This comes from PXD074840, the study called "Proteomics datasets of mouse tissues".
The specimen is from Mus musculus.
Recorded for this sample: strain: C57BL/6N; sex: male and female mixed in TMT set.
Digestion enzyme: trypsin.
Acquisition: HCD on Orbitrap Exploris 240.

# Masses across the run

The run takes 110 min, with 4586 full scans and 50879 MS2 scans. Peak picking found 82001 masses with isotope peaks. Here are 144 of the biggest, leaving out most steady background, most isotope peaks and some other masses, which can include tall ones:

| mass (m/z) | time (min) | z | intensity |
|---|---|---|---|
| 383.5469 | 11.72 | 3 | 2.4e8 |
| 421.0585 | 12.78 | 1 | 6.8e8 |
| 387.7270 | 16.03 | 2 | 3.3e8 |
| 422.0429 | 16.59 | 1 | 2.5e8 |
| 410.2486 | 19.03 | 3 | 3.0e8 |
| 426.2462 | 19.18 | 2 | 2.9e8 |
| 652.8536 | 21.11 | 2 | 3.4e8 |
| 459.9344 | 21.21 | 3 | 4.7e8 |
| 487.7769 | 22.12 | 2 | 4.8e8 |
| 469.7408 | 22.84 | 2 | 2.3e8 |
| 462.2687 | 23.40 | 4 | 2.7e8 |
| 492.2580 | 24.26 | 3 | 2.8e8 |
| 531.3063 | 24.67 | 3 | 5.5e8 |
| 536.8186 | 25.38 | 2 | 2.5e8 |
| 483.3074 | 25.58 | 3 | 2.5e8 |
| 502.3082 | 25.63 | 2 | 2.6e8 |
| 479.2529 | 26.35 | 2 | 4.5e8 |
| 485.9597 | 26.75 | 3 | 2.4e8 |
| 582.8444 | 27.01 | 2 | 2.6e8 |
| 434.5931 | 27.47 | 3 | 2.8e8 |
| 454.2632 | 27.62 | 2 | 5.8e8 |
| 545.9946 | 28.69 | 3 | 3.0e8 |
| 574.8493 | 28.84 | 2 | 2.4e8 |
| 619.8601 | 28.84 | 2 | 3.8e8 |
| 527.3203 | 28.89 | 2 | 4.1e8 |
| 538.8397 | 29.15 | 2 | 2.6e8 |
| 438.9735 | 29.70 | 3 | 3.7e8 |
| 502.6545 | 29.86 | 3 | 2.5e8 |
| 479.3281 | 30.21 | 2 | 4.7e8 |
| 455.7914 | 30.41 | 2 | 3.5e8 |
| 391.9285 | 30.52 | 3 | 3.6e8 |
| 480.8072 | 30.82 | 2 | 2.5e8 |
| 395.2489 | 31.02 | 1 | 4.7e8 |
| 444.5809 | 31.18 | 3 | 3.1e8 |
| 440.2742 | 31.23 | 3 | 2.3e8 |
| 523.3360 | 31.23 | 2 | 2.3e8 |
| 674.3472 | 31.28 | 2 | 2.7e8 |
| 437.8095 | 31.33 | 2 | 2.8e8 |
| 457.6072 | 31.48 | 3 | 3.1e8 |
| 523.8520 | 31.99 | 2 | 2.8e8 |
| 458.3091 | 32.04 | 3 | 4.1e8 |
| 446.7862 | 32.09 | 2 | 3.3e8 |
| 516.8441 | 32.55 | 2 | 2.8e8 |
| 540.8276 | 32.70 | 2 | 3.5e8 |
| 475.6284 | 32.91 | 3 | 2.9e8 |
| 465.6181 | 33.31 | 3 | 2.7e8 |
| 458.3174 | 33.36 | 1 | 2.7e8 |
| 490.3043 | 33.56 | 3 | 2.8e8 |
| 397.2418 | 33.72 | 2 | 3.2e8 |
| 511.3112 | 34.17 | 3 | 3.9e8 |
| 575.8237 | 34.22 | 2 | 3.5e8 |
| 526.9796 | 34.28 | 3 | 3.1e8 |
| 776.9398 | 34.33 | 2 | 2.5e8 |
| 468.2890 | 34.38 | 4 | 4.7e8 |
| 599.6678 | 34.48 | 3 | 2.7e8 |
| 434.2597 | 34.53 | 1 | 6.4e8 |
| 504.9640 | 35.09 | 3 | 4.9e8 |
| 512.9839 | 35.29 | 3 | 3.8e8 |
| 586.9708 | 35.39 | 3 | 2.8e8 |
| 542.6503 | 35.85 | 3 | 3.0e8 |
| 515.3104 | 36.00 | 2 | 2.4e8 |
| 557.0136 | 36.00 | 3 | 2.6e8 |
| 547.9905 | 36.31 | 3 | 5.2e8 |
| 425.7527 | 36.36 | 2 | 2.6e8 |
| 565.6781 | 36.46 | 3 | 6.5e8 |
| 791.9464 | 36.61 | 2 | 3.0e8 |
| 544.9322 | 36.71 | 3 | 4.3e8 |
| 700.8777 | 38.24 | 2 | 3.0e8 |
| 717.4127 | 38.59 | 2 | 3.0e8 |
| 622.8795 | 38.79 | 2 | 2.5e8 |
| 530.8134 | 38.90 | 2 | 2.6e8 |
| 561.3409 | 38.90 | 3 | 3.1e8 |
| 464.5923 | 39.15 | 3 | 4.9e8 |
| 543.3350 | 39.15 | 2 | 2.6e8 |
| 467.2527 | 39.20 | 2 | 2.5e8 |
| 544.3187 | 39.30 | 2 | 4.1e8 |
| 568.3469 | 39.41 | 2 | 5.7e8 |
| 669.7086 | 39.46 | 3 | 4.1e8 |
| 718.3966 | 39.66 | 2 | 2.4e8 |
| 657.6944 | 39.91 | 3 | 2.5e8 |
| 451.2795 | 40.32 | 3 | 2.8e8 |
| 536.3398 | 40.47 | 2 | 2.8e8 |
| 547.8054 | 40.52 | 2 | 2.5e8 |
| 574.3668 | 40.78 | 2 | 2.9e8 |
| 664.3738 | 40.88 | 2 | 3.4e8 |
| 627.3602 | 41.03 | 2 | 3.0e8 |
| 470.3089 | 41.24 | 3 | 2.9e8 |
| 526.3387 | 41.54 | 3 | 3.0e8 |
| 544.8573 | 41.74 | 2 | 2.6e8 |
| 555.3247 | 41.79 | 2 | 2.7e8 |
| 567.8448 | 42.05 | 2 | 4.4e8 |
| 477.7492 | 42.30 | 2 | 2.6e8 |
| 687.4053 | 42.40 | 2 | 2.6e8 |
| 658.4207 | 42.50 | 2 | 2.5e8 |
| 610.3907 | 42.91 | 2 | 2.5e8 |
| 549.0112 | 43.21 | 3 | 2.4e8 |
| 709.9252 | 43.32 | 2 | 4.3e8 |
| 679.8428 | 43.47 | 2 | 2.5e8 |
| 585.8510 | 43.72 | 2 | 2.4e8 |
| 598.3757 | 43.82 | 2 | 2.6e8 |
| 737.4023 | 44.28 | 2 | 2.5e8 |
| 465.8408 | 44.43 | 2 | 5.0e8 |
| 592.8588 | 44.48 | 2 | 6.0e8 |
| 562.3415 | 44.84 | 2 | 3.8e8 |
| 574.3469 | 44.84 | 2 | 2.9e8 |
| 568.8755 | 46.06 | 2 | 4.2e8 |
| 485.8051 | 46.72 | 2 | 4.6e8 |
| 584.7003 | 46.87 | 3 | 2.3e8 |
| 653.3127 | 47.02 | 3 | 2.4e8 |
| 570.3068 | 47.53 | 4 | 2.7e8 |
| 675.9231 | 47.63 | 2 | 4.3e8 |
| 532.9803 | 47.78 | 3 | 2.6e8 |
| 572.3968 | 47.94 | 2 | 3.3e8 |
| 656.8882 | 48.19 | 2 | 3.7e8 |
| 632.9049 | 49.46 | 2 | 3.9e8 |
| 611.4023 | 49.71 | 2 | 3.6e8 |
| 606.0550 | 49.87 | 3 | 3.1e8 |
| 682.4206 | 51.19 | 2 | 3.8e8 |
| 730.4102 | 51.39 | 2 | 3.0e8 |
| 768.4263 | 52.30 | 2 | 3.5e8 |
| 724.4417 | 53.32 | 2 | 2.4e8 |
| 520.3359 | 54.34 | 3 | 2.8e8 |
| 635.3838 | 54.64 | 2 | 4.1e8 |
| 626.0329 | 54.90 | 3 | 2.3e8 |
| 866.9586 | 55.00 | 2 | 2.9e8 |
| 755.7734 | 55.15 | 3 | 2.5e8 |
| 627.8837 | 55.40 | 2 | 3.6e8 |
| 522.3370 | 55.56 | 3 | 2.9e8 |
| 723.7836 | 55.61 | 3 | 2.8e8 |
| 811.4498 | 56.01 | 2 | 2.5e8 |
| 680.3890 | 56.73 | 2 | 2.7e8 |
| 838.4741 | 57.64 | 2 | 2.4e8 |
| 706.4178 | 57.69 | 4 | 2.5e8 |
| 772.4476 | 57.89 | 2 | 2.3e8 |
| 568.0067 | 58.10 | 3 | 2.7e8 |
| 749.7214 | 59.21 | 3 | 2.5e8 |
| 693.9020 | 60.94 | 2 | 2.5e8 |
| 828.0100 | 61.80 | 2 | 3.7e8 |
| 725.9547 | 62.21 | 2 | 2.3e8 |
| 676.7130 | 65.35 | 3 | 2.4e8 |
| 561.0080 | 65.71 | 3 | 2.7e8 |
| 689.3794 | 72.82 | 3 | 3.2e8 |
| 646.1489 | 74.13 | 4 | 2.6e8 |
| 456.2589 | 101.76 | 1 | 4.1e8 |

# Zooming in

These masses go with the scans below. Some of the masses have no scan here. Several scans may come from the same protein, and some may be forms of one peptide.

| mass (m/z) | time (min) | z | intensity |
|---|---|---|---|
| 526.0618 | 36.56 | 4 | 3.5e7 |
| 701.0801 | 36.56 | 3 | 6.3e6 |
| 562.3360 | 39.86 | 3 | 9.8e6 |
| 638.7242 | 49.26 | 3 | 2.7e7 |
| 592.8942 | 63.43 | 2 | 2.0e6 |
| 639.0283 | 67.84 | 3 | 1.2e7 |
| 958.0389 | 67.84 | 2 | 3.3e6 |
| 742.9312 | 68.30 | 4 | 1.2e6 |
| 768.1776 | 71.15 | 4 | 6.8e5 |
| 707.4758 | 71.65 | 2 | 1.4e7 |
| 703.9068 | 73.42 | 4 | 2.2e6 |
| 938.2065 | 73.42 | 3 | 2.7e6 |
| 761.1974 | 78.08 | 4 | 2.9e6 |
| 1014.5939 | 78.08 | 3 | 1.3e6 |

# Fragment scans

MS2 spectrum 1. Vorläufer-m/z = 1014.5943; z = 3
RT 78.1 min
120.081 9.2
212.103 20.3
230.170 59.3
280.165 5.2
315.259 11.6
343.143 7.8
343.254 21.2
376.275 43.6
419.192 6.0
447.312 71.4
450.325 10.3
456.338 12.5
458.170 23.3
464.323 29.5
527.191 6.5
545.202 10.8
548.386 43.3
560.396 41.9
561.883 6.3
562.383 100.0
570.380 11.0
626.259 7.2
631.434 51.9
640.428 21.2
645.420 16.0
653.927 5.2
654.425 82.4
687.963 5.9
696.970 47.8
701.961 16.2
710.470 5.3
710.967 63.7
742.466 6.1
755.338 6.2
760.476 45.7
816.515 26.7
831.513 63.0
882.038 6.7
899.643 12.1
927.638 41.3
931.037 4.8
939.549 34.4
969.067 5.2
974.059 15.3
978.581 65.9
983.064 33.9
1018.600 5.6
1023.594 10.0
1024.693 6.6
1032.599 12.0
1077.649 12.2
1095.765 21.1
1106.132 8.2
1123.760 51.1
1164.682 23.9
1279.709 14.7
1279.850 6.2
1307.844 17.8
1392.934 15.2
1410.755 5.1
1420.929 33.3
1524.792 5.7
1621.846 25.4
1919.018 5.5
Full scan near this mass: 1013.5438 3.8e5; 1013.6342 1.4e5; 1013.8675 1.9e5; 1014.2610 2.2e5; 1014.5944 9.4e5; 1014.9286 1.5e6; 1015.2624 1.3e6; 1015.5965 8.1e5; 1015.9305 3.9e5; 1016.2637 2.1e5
Proposed peptide: [TMT6plex]-ILNK[TMT6plex]PVPSLPNMDSVFAEAIAK[TMT6plex] 99%
Source protein: Peroxisomal bifunctional enzyme (Ehhadh, Q9DBM2)
Peak annotations:
562.383  b6^2+
654.425  b8^2+
447.312  y2
978.581  y7
710.967  b9^2+
831.513  y6
230.170  tag ion
631.434  y4
1123.760  b6
760.476  y5
376.275  y1
560.396  y3
927.638  b4
939.549  b13^2+
983.064  b14^2+
1420.929  b9
464.323  b4^2+
816.515  b11^2+
1621.846  y13
1164.682  y9
458.170  internal-PNMD
343.254  b1
1095.765  a6
212.103  internal-PN
1307.844  b8
701.961  b9-18^2+
645.420  b8-18^2+
974.059  b14-18^2+
1392.934  a9
1279.709  y10
456.338  b2
1077.649  y8
899.643  a4
1032.599  b15^2+
315.259  a1
570.380  b3
545.202  internal-PNMDS
1023.594  b15-18^2+
120.081  imm(F)
1106.132  b16^2+
343.143  internal-PNM
882.038  b12^2+
1024.693  b5
1279.850  a8
742.466  y5-18
419.192  internal-FAEA
1524.792  y12
1919.018  y16
1410.755  y11
931.037  b13-17^2+

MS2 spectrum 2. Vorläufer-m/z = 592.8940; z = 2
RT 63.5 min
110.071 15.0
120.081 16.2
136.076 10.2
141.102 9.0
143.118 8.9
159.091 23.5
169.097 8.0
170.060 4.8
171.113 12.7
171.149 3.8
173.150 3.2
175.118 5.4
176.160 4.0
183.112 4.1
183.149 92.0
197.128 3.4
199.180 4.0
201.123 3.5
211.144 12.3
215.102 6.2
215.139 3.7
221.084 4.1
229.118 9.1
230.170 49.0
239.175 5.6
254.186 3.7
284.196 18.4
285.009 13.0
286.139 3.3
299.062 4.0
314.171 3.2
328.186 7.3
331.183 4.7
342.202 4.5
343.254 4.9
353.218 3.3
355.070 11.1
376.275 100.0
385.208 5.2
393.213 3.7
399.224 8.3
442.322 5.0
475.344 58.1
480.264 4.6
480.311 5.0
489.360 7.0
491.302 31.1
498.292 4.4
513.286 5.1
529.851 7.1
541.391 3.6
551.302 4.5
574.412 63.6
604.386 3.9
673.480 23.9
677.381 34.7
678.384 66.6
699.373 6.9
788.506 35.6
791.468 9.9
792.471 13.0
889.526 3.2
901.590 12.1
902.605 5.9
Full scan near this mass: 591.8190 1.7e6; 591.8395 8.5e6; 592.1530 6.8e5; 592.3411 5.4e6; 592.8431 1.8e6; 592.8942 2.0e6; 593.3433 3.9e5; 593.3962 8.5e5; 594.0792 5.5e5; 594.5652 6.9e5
Proposed peptide: LGILDVVVK[TMT6plex] 99%
Source protein: Peroxisomal bifunctional enzyme (Ehhadh, Q9DBM2)
Peak annotations:
376.275  y1
574.412  y3
475.344  y2
230.170  tag ion
788.506  y5
673.480  y4
284.196  b3
171.113  b2
901.590  y6
143.118  a2
399.224  internal-GILD
328.186  internal-LDV
342.202  internal-ILD
314.171  internal-DVV

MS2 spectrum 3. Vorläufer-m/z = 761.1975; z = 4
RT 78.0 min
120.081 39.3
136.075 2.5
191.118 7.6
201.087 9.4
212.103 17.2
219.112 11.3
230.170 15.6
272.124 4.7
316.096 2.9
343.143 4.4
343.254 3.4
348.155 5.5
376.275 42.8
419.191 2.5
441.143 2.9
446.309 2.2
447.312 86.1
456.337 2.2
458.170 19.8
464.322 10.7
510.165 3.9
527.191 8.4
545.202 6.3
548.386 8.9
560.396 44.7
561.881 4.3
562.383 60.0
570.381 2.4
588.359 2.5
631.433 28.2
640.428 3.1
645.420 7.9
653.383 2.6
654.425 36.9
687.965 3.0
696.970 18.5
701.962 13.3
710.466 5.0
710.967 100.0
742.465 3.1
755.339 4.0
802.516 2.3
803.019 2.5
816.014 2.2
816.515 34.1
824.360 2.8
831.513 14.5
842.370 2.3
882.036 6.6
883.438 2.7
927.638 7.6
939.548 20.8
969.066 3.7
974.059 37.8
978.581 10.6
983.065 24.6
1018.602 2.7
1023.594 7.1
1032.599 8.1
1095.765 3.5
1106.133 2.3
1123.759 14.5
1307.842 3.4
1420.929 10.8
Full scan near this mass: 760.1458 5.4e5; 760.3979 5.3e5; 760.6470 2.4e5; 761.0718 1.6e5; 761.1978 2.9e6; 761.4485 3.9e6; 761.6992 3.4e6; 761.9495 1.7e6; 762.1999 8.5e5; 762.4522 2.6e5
The same neutral mass as scan 1, at another charge and at about the same time. The peaks in common include that scan's b15^2+, b16^2+, y1, y2, y3, y4, y6 and y7.
Proposed peptide: [TMT6plex]-ILNK[TMT6plex]PVPSLPNMDSVFAEAIAK[TMT6plex] 99%
Source protein: Peroxisomal bifunctional enzyme (Ehhadh, Q9DBM2)
Peak annotations:
710.967  b9^2+
447.312  y2
562.383  b6^2+
560.396  y3
376.275  y1
120.081  imm(F)
974.059  b14-18^2+
654.425  b8^2+
816.515  b11^2+
631.433  y4
983.065  b14^2+
939.548  b13^2+
458.170  internal-PNMD
212.103  internal-PN
230.170  tag ion
1123.759  b6
831.513  y6
701.962  b9-18^2+
219.112  internal-FA
1420.929  b9
464.322  b4^2+
978.581  y7
201.087  internal-AE
1032.599  b15^2+
645.420  b8-18^2+
927.638  b4
191.118  internal-FA-28
1023.594  b15-18^2+
882.036  b12^2+
545.202  internal-PNMDS
348.155  internal-FAE
272.124  internal-AEA
343.143  internal-PNM
1095.765  a6
343.254  b1
1307.842  b8
742.465  y5-18
419.191  internal-FAEA
570.381  b3
1106.133  b16^2+
456.337  b2

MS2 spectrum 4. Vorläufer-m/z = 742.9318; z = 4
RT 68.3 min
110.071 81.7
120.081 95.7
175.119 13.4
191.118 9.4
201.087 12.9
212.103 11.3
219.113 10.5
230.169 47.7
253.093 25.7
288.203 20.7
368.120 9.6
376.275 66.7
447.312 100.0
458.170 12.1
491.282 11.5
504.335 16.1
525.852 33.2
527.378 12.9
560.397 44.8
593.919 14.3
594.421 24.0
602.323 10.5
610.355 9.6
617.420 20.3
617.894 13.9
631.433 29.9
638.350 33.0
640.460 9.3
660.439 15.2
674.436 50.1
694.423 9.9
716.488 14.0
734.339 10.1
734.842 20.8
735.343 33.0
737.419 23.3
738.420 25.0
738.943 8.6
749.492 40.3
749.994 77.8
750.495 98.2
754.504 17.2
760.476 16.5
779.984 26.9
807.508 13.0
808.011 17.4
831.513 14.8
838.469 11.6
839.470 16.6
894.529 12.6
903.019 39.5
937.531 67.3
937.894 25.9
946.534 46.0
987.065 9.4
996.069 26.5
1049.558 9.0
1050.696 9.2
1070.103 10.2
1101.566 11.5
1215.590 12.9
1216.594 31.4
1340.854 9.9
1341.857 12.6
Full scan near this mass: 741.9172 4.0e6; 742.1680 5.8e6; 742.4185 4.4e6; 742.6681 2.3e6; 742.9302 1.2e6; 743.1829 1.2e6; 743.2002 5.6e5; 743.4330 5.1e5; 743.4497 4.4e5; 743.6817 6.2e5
Compared with scan 3, the neutral mass is about 73.06 Da lighter. Recurring here: scan 3's y1, y2, y3, y4 and y6. Moved by the same mass, divided by the ion's charge: that scan's b6 to 1050.696 (b7 here), b6^2+ to 525.852 (b7^2+ here), b8^2+ to 617.894 (b9^2+ here), b9^2+ to 674.436 (b10^2+ here), b11^2+ to 779.984 (b12^2+ here).
Proposed peptide: RILNK[TMT6plex]PVPSLPNMDSVFAEAIAK[TMT6plex] 99%
Source protein: Peroxisomal bifunctional enzyme (Ehhadh, Q9DBM2)
Peak annotations:
447.312  y2
120.081  imm(F)
937.531  b15-18^2+
376.275  y1
674.436  b10^2+
230.169  tag ion
946.534  b15^2+
560.397  y3
903.019  b14^2+
525.852  b7^2+
631.433  y4
779.984  b12^2+
996.069  b16^2+
760.476  y5
831.513  y6
617.894  b9^2+
201.087  internal-AE
458.170  internal-PNMD
212.103  internal-PN
219.113  internal-FA
987.065  b16-18^2+
191.118  internal-FA-28
1050.696  b7
1049.558  y18-17^2+

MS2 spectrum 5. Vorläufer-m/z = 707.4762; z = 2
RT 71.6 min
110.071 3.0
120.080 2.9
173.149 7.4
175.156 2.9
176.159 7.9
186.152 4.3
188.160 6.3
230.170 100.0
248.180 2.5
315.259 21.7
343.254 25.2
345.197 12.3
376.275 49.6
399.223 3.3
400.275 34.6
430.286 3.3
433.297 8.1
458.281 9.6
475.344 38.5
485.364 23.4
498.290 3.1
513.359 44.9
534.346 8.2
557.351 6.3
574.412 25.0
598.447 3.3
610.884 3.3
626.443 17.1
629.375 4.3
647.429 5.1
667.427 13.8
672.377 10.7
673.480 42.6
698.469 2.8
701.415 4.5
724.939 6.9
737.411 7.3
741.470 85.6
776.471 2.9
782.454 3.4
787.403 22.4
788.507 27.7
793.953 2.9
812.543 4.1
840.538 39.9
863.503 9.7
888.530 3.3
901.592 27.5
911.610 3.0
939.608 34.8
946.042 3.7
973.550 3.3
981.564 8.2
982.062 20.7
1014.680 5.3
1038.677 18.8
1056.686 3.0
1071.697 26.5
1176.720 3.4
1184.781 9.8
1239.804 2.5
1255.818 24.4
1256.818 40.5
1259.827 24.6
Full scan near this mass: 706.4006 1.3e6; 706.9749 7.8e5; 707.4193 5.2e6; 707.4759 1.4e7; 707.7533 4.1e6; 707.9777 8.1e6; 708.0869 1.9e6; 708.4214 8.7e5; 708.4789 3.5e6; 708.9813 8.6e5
Compared with scan 2, the neutral mass is about 229.16 Da heavier. Shared peaks include that scan's y1, y2, y3, y4, y5 and y6. Shifted by that mass: that scan's b2 to 400.275, b3 to 513.359.
Proposed peptide: [TMT6plex]-LGILDVVVK[TMT6plex] 99%
Source protein: Peroxisomal bifunctional enzyme (Ehhadh, Q9DBM2)
Peak annotations:
230.170  tag ion
741.470  b5
376.275  y1
513.359  b3
673.480  y4
840.538  b6
475.344  y2
939.608  b7
400.275  b2
788.507  y5
901.592  y6
1071.697  y8
343.254  b1
574.412  y3
485.364  a3
315.259  a1
1038.677  b8
626.443  b4
1014.680  y7
812.543  a6
399.223  internal-GILD
598.447  a4
911.610  a7
698.469  prec-18^2+
Probably co-isolated: [TMT6plex]-DLVDDLK[TMT6plex]SELTGK[TMT6plex] (3+, m/z 707.42): y2 433.297, b2 458.281, y3 534.346, b3 557.351, y4 647.429, b4 672.377, y5 776.471, b5 787.403, y6 863.503

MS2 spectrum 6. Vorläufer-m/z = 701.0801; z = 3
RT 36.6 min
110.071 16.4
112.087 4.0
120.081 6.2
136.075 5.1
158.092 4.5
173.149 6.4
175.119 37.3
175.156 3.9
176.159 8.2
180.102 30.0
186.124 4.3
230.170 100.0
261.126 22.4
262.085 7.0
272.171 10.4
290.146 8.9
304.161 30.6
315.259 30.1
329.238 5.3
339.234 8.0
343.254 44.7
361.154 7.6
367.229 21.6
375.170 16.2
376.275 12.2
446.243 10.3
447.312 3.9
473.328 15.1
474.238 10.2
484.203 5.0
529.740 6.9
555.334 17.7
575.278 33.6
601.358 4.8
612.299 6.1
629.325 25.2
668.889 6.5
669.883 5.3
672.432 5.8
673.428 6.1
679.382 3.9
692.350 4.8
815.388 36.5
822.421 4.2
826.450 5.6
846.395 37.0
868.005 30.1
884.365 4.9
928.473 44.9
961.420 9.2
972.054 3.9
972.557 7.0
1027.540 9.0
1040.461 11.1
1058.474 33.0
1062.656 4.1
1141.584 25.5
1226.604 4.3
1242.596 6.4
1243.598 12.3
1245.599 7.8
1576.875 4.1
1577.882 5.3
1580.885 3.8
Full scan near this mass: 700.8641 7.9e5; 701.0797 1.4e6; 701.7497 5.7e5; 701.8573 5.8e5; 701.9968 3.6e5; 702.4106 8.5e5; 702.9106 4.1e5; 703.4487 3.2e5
Proposed peptide: [TMT6plex]-HPYEVAIK[TMT6plex]EEAK[TMT6plex] 90%
Source protein: Peroxisomal bifunctional enzyme (Ehhadh, Q9DBM2)
Peak annotations:
230.170  tag ion
868.005  y11^2+
367.229  b1
110.071  imm(H)
376.275  y1
339.234  a1
673.428  y8^2+
136.075  imm(Y)
1062.656  y5
447.312  y2

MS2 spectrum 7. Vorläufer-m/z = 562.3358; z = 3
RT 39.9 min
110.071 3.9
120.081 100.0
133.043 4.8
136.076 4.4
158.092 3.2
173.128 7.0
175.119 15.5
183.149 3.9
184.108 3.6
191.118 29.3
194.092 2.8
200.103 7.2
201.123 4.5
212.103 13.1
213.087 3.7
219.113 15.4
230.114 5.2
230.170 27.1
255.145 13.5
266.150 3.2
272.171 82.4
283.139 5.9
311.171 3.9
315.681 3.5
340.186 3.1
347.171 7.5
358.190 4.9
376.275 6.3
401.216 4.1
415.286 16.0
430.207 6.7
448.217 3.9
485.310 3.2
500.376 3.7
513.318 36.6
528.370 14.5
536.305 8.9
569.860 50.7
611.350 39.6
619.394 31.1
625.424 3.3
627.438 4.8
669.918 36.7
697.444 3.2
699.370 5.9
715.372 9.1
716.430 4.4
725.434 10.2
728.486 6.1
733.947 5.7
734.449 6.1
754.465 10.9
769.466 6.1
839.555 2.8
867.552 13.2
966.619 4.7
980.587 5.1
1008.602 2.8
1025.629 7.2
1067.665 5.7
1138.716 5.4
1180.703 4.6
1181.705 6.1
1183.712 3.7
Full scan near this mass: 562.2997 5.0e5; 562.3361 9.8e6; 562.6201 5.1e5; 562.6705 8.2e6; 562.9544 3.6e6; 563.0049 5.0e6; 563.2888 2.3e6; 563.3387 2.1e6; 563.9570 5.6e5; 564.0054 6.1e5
Proposed peptide: FAQTVIGK[TMT6plex]PIEPR 99%
Source protein: Peroxisomal bifunctional enzyme (Ehhadh, Q9DBM2)
Peak annotations:
120.081  imm(F)
272.171  y2
569.860  y8^2+
611.350  y5
669.918  y10^2+
513.318  y7^2+
619.394  y9^2+
191.118  a2
230.170  tag ion
415.286  internal-GK[TMT6plex]
175.119  y1
219.113  b2
528.370  internal-IGK[TMT6plex]
255.145  y2-17
212.103  internal-QT-18
725.434  y11-17^2+
347.171  b3
200.103  internal-AQ
1025.629  y7
173.128  internal-TV-28
430.207  b4-18
734.449  y11^2+ isotope
769.466  y12^2+
733.947  y11^2+
1138.716  y8
230.114  internal-QT
627.438  internal-VIGK[TMT6plex]
201.123  internal-TV
401.216  y3
448.217  b4
625.424  internal-IGK[TMT6plex]P
158.092  y1-17
697.444  internal-K[TMT6plex]PIE
340.186  internal-PIE
1008.602  y7-17

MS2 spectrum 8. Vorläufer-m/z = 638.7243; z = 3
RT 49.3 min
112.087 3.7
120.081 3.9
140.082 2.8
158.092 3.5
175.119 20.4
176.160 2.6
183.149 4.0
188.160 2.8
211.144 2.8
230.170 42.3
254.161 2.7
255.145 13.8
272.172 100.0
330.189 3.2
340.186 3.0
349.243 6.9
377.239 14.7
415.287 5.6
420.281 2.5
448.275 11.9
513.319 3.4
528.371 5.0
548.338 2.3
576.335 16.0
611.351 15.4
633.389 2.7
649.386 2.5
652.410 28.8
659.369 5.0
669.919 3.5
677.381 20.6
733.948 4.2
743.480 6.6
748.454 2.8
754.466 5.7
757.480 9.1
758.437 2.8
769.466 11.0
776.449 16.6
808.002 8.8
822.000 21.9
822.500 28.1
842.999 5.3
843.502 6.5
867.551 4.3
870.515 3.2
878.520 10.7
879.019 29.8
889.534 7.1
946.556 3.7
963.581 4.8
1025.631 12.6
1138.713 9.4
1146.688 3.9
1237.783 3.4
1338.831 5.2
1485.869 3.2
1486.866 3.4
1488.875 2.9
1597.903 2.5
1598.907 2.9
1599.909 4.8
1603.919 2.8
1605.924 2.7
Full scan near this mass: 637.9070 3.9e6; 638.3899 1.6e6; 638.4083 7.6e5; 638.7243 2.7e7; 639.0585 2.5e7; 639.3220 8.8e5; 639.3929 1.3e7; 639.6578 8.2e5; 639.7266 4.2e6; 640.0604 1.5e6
Relative to scan 7, the neutral mass is about 229.17 Da heavier. Recurring here: that scan's y2, y5, y7, y7^2+, y8, y10^2+, y11^2+ and y12^2+. Shifted by that mass: that scan's b2 to 448.275, b3 to 576.335, b4 to 677.381.
Proposed peptide: [TMT6plex]-FAQTVIGK[TMT6plex]PIEPR 99%
Source protein: Peroxisomal bifunctional enzyme (Ehhadh, Q9DBM2)
Peak annotations:
272.172  y2
230.170  tag ion
652.410  b8^2+
822.500  b11^2+ isotope
822.000  b11^2+
677.381  b4
175.119  y1
776.449  b5
576.335  b3
611.351  y5
377.239  b1
255.145  y2-17
1025.631  y7
448.275  b2
769.466  y12^2+
1138.713  y8
757.480  b10^2+
889.534  b6
349.243  a1
415.287  internal-GK[TMT6plex]
1338.831  y10
659.369  b4-18
528.371  internal-IGK[TMT6plex]
733.948  y11^2+
183.149  internal-PI-28
120.081  imm(F)
112.087  imm(R-17)
946.556  b7
669.919  y10^2+
158.092  y1-17
513.319  y7^2+
1237.783  y9
340.186  internal-PIE
211.144  internal-PI
748.454  a5
758.437  b5-18
254.161  y2-18
420.281  a2
649.386  a4
548.338  a3

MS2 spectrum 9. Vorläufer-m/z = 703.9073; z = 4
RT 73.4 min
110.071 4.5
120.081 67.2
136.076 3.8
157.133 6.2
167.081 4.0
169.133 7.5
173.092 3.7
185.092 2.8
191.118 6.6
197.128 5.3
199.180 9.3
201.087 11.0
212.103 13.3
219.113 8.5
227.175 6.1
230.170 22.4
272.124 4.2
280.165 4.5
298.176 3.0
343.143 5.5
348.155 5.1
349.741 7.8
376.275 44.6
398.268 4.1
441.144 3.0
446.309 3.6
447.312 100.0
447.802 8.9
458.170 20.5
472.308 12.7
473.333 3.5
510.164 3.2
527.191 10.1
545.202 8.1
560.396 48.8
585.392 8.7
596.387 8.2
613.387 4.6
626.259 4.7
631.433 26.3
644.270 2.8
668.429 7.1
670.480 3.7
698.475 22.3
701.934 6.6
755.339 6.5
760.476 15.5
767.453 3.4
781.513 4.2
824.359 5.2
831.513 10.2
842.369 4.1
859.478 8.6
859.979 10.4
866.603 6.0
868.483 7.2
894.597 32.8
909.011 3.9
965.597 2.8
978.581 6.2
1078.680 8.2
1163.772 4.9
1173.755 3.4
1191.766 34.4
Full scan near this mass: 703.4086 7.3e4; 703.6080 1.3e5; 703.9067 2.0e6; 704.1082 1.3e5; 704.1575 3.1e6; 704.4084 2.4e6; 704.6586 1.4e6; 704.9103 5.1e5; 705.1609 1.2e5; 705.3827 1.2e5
Against scan 3, this peptide measures about 229.16 Da lighter. Recurring here: that scan's y1, y2, y3, y4, y6 and y7. Shifted by that mass, divided by the ion's charge: scan 3's b2 to 227.175, b4 to 698.475, b4^2+ to 349.741, b6 to 894.597, b6^2+ to 447.802.
Proposed peptide: ILNK[TMT6plex]PVPSLPNMDSVFAEAIAK[TMT6plex] 99%
Source protein: Peroxisomal bifunctional enzyme (Ehhadh, Q9DBM2)
Peak annotations:
447.312  y2
120.081  imm(F)
560.396  y3
376.275  y1
1191.766  b9
894.597  b6
631.433  y4
230.170  tag ion
698.475  b4
458.170  internal-PNMD
760.476  y5
212.103  internal-PN
472.308  internal-NK[TMT6plex]
201.087  internal-AE
859.979  b14-18^2+ isotope
831.513  y6
199.180  a2
447.802  b6^2+
585.392  internal-LNK[TMT6plex]
859.478  b14-18^2+
219.113  internal-FA
1078.680  b8
596.387  b9^2+
545.202  internal-PNMDS
349.741  b4^2+
169.133  internal-PV-28
868.483  b14^2+
668.429  internal-NK[TMT6plex]PV
701.934  b11^2+
191.118  internal-FA-28
978.581  y7
227.175  b2
866.603  a6
343.143  internal-PNM
197.128  internal-PV
348.155  internal-FAE
1163.772  a9
280.165  internal-PSL-18
272.124  internal-AEA
398.268  b5^2+
167.081  internal-PS-18
909.011  b15-18^2+
670.480  a4
173.092  internal-AE-28
1173.755  b9-18
767.453  b12^2+
298.176  internal-PSL
185.092  internal-PS
644.270  internal-PNMDSV

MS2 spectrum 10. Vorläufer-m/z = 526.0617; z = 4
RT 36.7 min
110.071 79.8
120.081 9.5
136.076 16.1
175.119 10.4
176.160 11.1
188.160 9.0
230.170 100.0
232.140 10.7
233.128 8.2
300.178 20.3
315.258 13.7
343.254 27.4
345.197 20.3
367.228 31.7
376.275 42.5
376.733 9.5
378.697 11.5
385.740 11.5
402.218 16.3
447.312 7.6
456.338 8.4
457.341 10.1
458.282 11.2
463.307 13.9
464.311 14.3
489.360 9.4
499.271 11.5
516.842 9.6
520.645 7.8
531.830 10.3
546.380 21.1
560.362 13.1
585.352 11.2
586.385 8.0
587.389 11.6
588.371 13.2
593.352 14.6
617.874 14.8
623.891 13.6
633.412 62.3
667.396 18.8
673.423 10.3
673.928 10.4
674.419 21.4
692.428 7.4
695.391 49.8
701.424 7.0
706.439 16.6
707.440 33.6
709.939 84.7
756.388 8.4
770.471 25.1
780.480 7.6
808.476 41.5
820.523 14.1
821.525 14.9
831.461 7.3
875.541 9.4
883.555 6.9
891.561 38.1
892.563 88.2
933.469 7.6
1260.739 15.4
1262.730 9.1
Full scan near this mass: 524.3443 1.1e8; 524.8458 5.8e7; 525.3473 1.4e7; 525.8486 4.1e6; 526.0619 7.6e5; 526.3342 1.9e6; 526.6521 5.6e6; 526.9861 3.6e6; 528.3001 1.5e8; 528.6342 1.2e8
The same neutral mass as scan 6, in a different charge state and at about the same time. The peaks in common include that scan's b1, y1, y2 and y8^2+.
Proposed peptide: [TMT6plex]-HPYEVAIK[TMT6plex]EEAK[TMT6plex] 99%
Source protein: Peroxisomal bifunctional enzyme (Ehhadh, Q9DBM2)
Peak annotations:
230.170  tag ion
110.071  imm(H)
376.275  y1
367.228  b1
136.076  imm(Y)
623.891  y7^2+
588.371  y6^2+
378.697  b4^2+
673.928  y8^2+ isotope
673.423  y8^2+
531.830  y5^2+
756.388  b4
447.312  y2

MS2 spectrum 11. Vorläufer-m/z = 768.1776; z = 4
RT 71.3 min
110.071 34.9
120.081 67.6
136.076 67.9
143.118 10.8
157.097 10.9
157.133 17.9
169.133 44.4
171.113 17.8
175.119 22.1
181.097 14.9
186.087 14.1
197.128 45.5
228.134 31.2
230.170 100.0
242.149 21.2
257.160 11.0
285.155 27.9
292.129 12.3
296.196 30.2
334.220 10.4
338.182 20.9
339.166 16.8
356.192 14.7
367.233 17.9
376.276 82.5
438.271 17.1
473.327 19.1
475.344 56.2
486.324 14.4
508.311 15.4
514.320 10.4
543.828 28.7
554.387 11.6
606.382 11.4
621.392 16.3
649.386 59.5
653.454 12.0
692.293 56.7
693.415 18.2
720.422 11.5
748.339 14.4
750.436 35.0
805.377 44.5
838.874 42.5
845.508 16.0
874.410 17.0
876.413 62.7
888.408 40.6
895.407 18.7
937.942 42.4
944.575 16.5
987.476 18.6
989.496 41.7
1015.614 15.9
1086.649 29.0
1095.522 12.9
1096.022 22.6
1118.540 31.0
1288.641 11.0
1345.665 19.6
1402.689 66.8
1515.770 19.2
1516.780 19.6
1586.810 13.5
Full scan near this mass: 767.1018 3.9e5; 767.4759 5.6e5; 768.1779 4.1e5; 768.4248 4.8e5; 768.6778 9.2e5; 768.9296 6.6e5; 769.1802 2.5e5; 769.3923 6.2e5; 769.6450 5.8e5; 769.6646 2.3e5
Proposed peptide: YQK[TMT6plex]PVVAAIQGVALGGGLELALGC[Carbamidomethyl]HYR 99%
Source protein: Peroxisomal bifunctional enzyme (Ehhadh, Q9DBM2)
Peak annotations:
230.170  tag ion
136.076  imm(Y)
1402.689  y13
876.413  y7
649.386  b3
692.293  y5
197.128  internal-PV
805.377  y6
169.133  internal-PV-28
989.496  y8
110.071  imm(H)
228.134  internal-GVA
1118.540  y9
296.196  internal-PVV
1086.649  b8
543.828  b8^2+
285.155  internal-QGV
175.119  y1
242.149  internal-IQ
338.182  y2
1516.780  y14 isotope
1345.665  y12
1515.770  y14
367.233  internal-PVVA
171.113  internal-VA
438.271  internal-PVVAA
944.575  b6
621.392  a3
845.508  b5
1015.614  b7
508.311  b7^2+
356.192  internal-QGVA
486.324  internal-QK[TMT6plex]
186.087  internal-QG
1586.810  y15
292.129  b2
653.454  internal-K[TMT6plex]PVV
554.387  internal-K[TMT6plex]PV
1288.641  y11
157.097  internal-GV
143.118  internal-VA-28

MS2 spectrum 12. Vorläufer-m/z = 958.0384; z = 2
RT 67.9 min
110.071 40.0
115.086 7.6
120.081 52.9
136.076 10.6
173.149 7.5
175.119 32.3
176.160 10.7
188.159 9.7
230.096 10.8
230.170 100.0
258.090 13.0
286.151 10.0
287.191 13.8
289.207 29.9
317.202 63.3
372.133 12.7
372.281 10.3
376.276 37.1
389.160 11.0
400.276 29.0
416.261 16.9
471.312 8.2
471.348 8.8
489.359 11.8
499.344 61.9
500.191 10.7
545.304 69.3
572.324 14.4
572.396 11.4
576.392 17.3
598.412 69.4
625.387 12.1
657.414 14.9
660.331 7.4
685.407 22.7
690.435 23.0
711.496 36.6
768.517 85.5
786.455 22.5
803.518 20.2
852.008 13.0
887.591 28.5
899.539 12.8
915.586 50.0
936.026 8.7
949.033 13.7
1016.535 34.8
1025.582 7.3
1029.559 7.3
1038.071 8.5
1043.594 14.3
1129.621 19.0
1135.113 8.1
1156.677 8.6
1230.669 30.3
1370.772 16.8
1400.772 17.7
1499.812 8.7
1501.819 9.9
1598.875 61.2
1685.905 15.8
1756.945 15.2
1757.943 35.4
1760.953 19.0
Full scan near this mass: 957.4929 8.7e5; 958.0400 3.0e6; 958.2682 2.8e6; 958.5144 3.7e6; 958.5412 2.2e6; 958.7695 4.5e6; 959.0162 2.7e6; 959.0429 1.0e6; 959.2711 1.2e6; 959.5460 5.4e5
Proposed peptide: [TMT6plex]-SPTGLTLGSLVDEIQR 99%
Source protein: Peroxisomal bifunctional enzyme (Ehhadh, Q9DBM2)
Peak annotations:
230.170  tag ion
545.304  y4
317.202  b1
1598.875  y15
1016.535  y9
175.119  y1
1230.669  y11
289.207  a1
685.407  b5
786.455  b6
1129.621  y10
1400.772  y13
416.261  y3
1370.772  b12
657.414  a5
572.324  b4
1043.594  b9
949.033  prec-18^2+
899.539  b7
286.151  y2-17
1501.819  y14
1499.812  b13
1156.677  b10
660.331  y5
1025.582  b9-18

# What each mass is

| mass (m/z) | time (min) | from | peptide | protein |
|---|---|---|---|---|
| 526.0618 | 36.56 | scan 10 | [TMT6plex]-HPYEVAIK[TMT6plex]EEAK[TMT6plex] | Ehhadh |
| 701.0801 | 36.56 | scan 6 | [TMT6plex]-HPYEVAIK[TMT6plex]EEAK[TMT6plex] | Ehhadh |
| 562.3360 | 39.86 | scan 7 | FAQTVIGK[TMT6plex]PIEPR | Ehhadh |
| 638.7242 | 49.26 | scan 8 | [TMT6plex]-FAQTVIGK[TMT6plex]PIEPR | Ehhadh |
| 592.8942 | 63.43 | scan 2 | LGILDVVVK[TMT6plex] | Ehhadh |
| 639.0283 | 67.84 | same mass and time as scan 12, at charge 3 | [TMT6plex]-SPTGLTLGSLVDEIQR | Ehhadh |
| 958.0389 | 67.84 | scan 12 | [TMT6plex]-SPTGLTLGSLVDEIQR | Ehhadh |
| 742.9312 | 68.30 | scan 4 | RILNK[TMT6plex]PVPSLPNMDSVFAEAIAK[TMT6plex] | Ehhadh |
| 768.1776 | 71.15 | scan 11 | YQK[TMT6plex]PVVAAIQGVALGGGLELALGC[Carbamidomethyl]HYR | Ehhadh |
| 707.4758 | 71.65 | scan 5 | [TMT6plex]-LGILDVVVK[TMT6plex] | Ehhadh |
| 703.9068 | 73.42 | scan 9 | ILNK[TMT6plex]PVPSLPNMDSVFAEAIAK[TMT6plex] | Ehhadh |
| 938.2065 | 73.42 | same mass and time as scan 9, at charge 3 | ILNK[TMT6plex]PVPSLPNMDSVFAEAIAK[TMT6plex] | Ehhadh |
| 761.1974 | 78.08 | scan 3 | [TMT6plex]-ILNK[TMT6plex]PVPSLPNMDSVFAEAIAK[TMT6plex] | Ehhadh |
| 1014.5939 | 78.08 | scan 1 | [TMT6plex]-ILNK[TMT6plex]PVPSLPNMDSVFAEAIAK[TMT6plex] | Ehhadh |

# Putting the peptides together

- Scans 1, 2, 3, 4, 5, 6, 7, 8, 9, 10, 11 and 12: 7 peptides of Peroxisomal bifunctional enzyme (Ehhadh, Q9DBM2). These scans cover residues 68-110, 164-172, 182-217 and 241-252 of its 718 residues.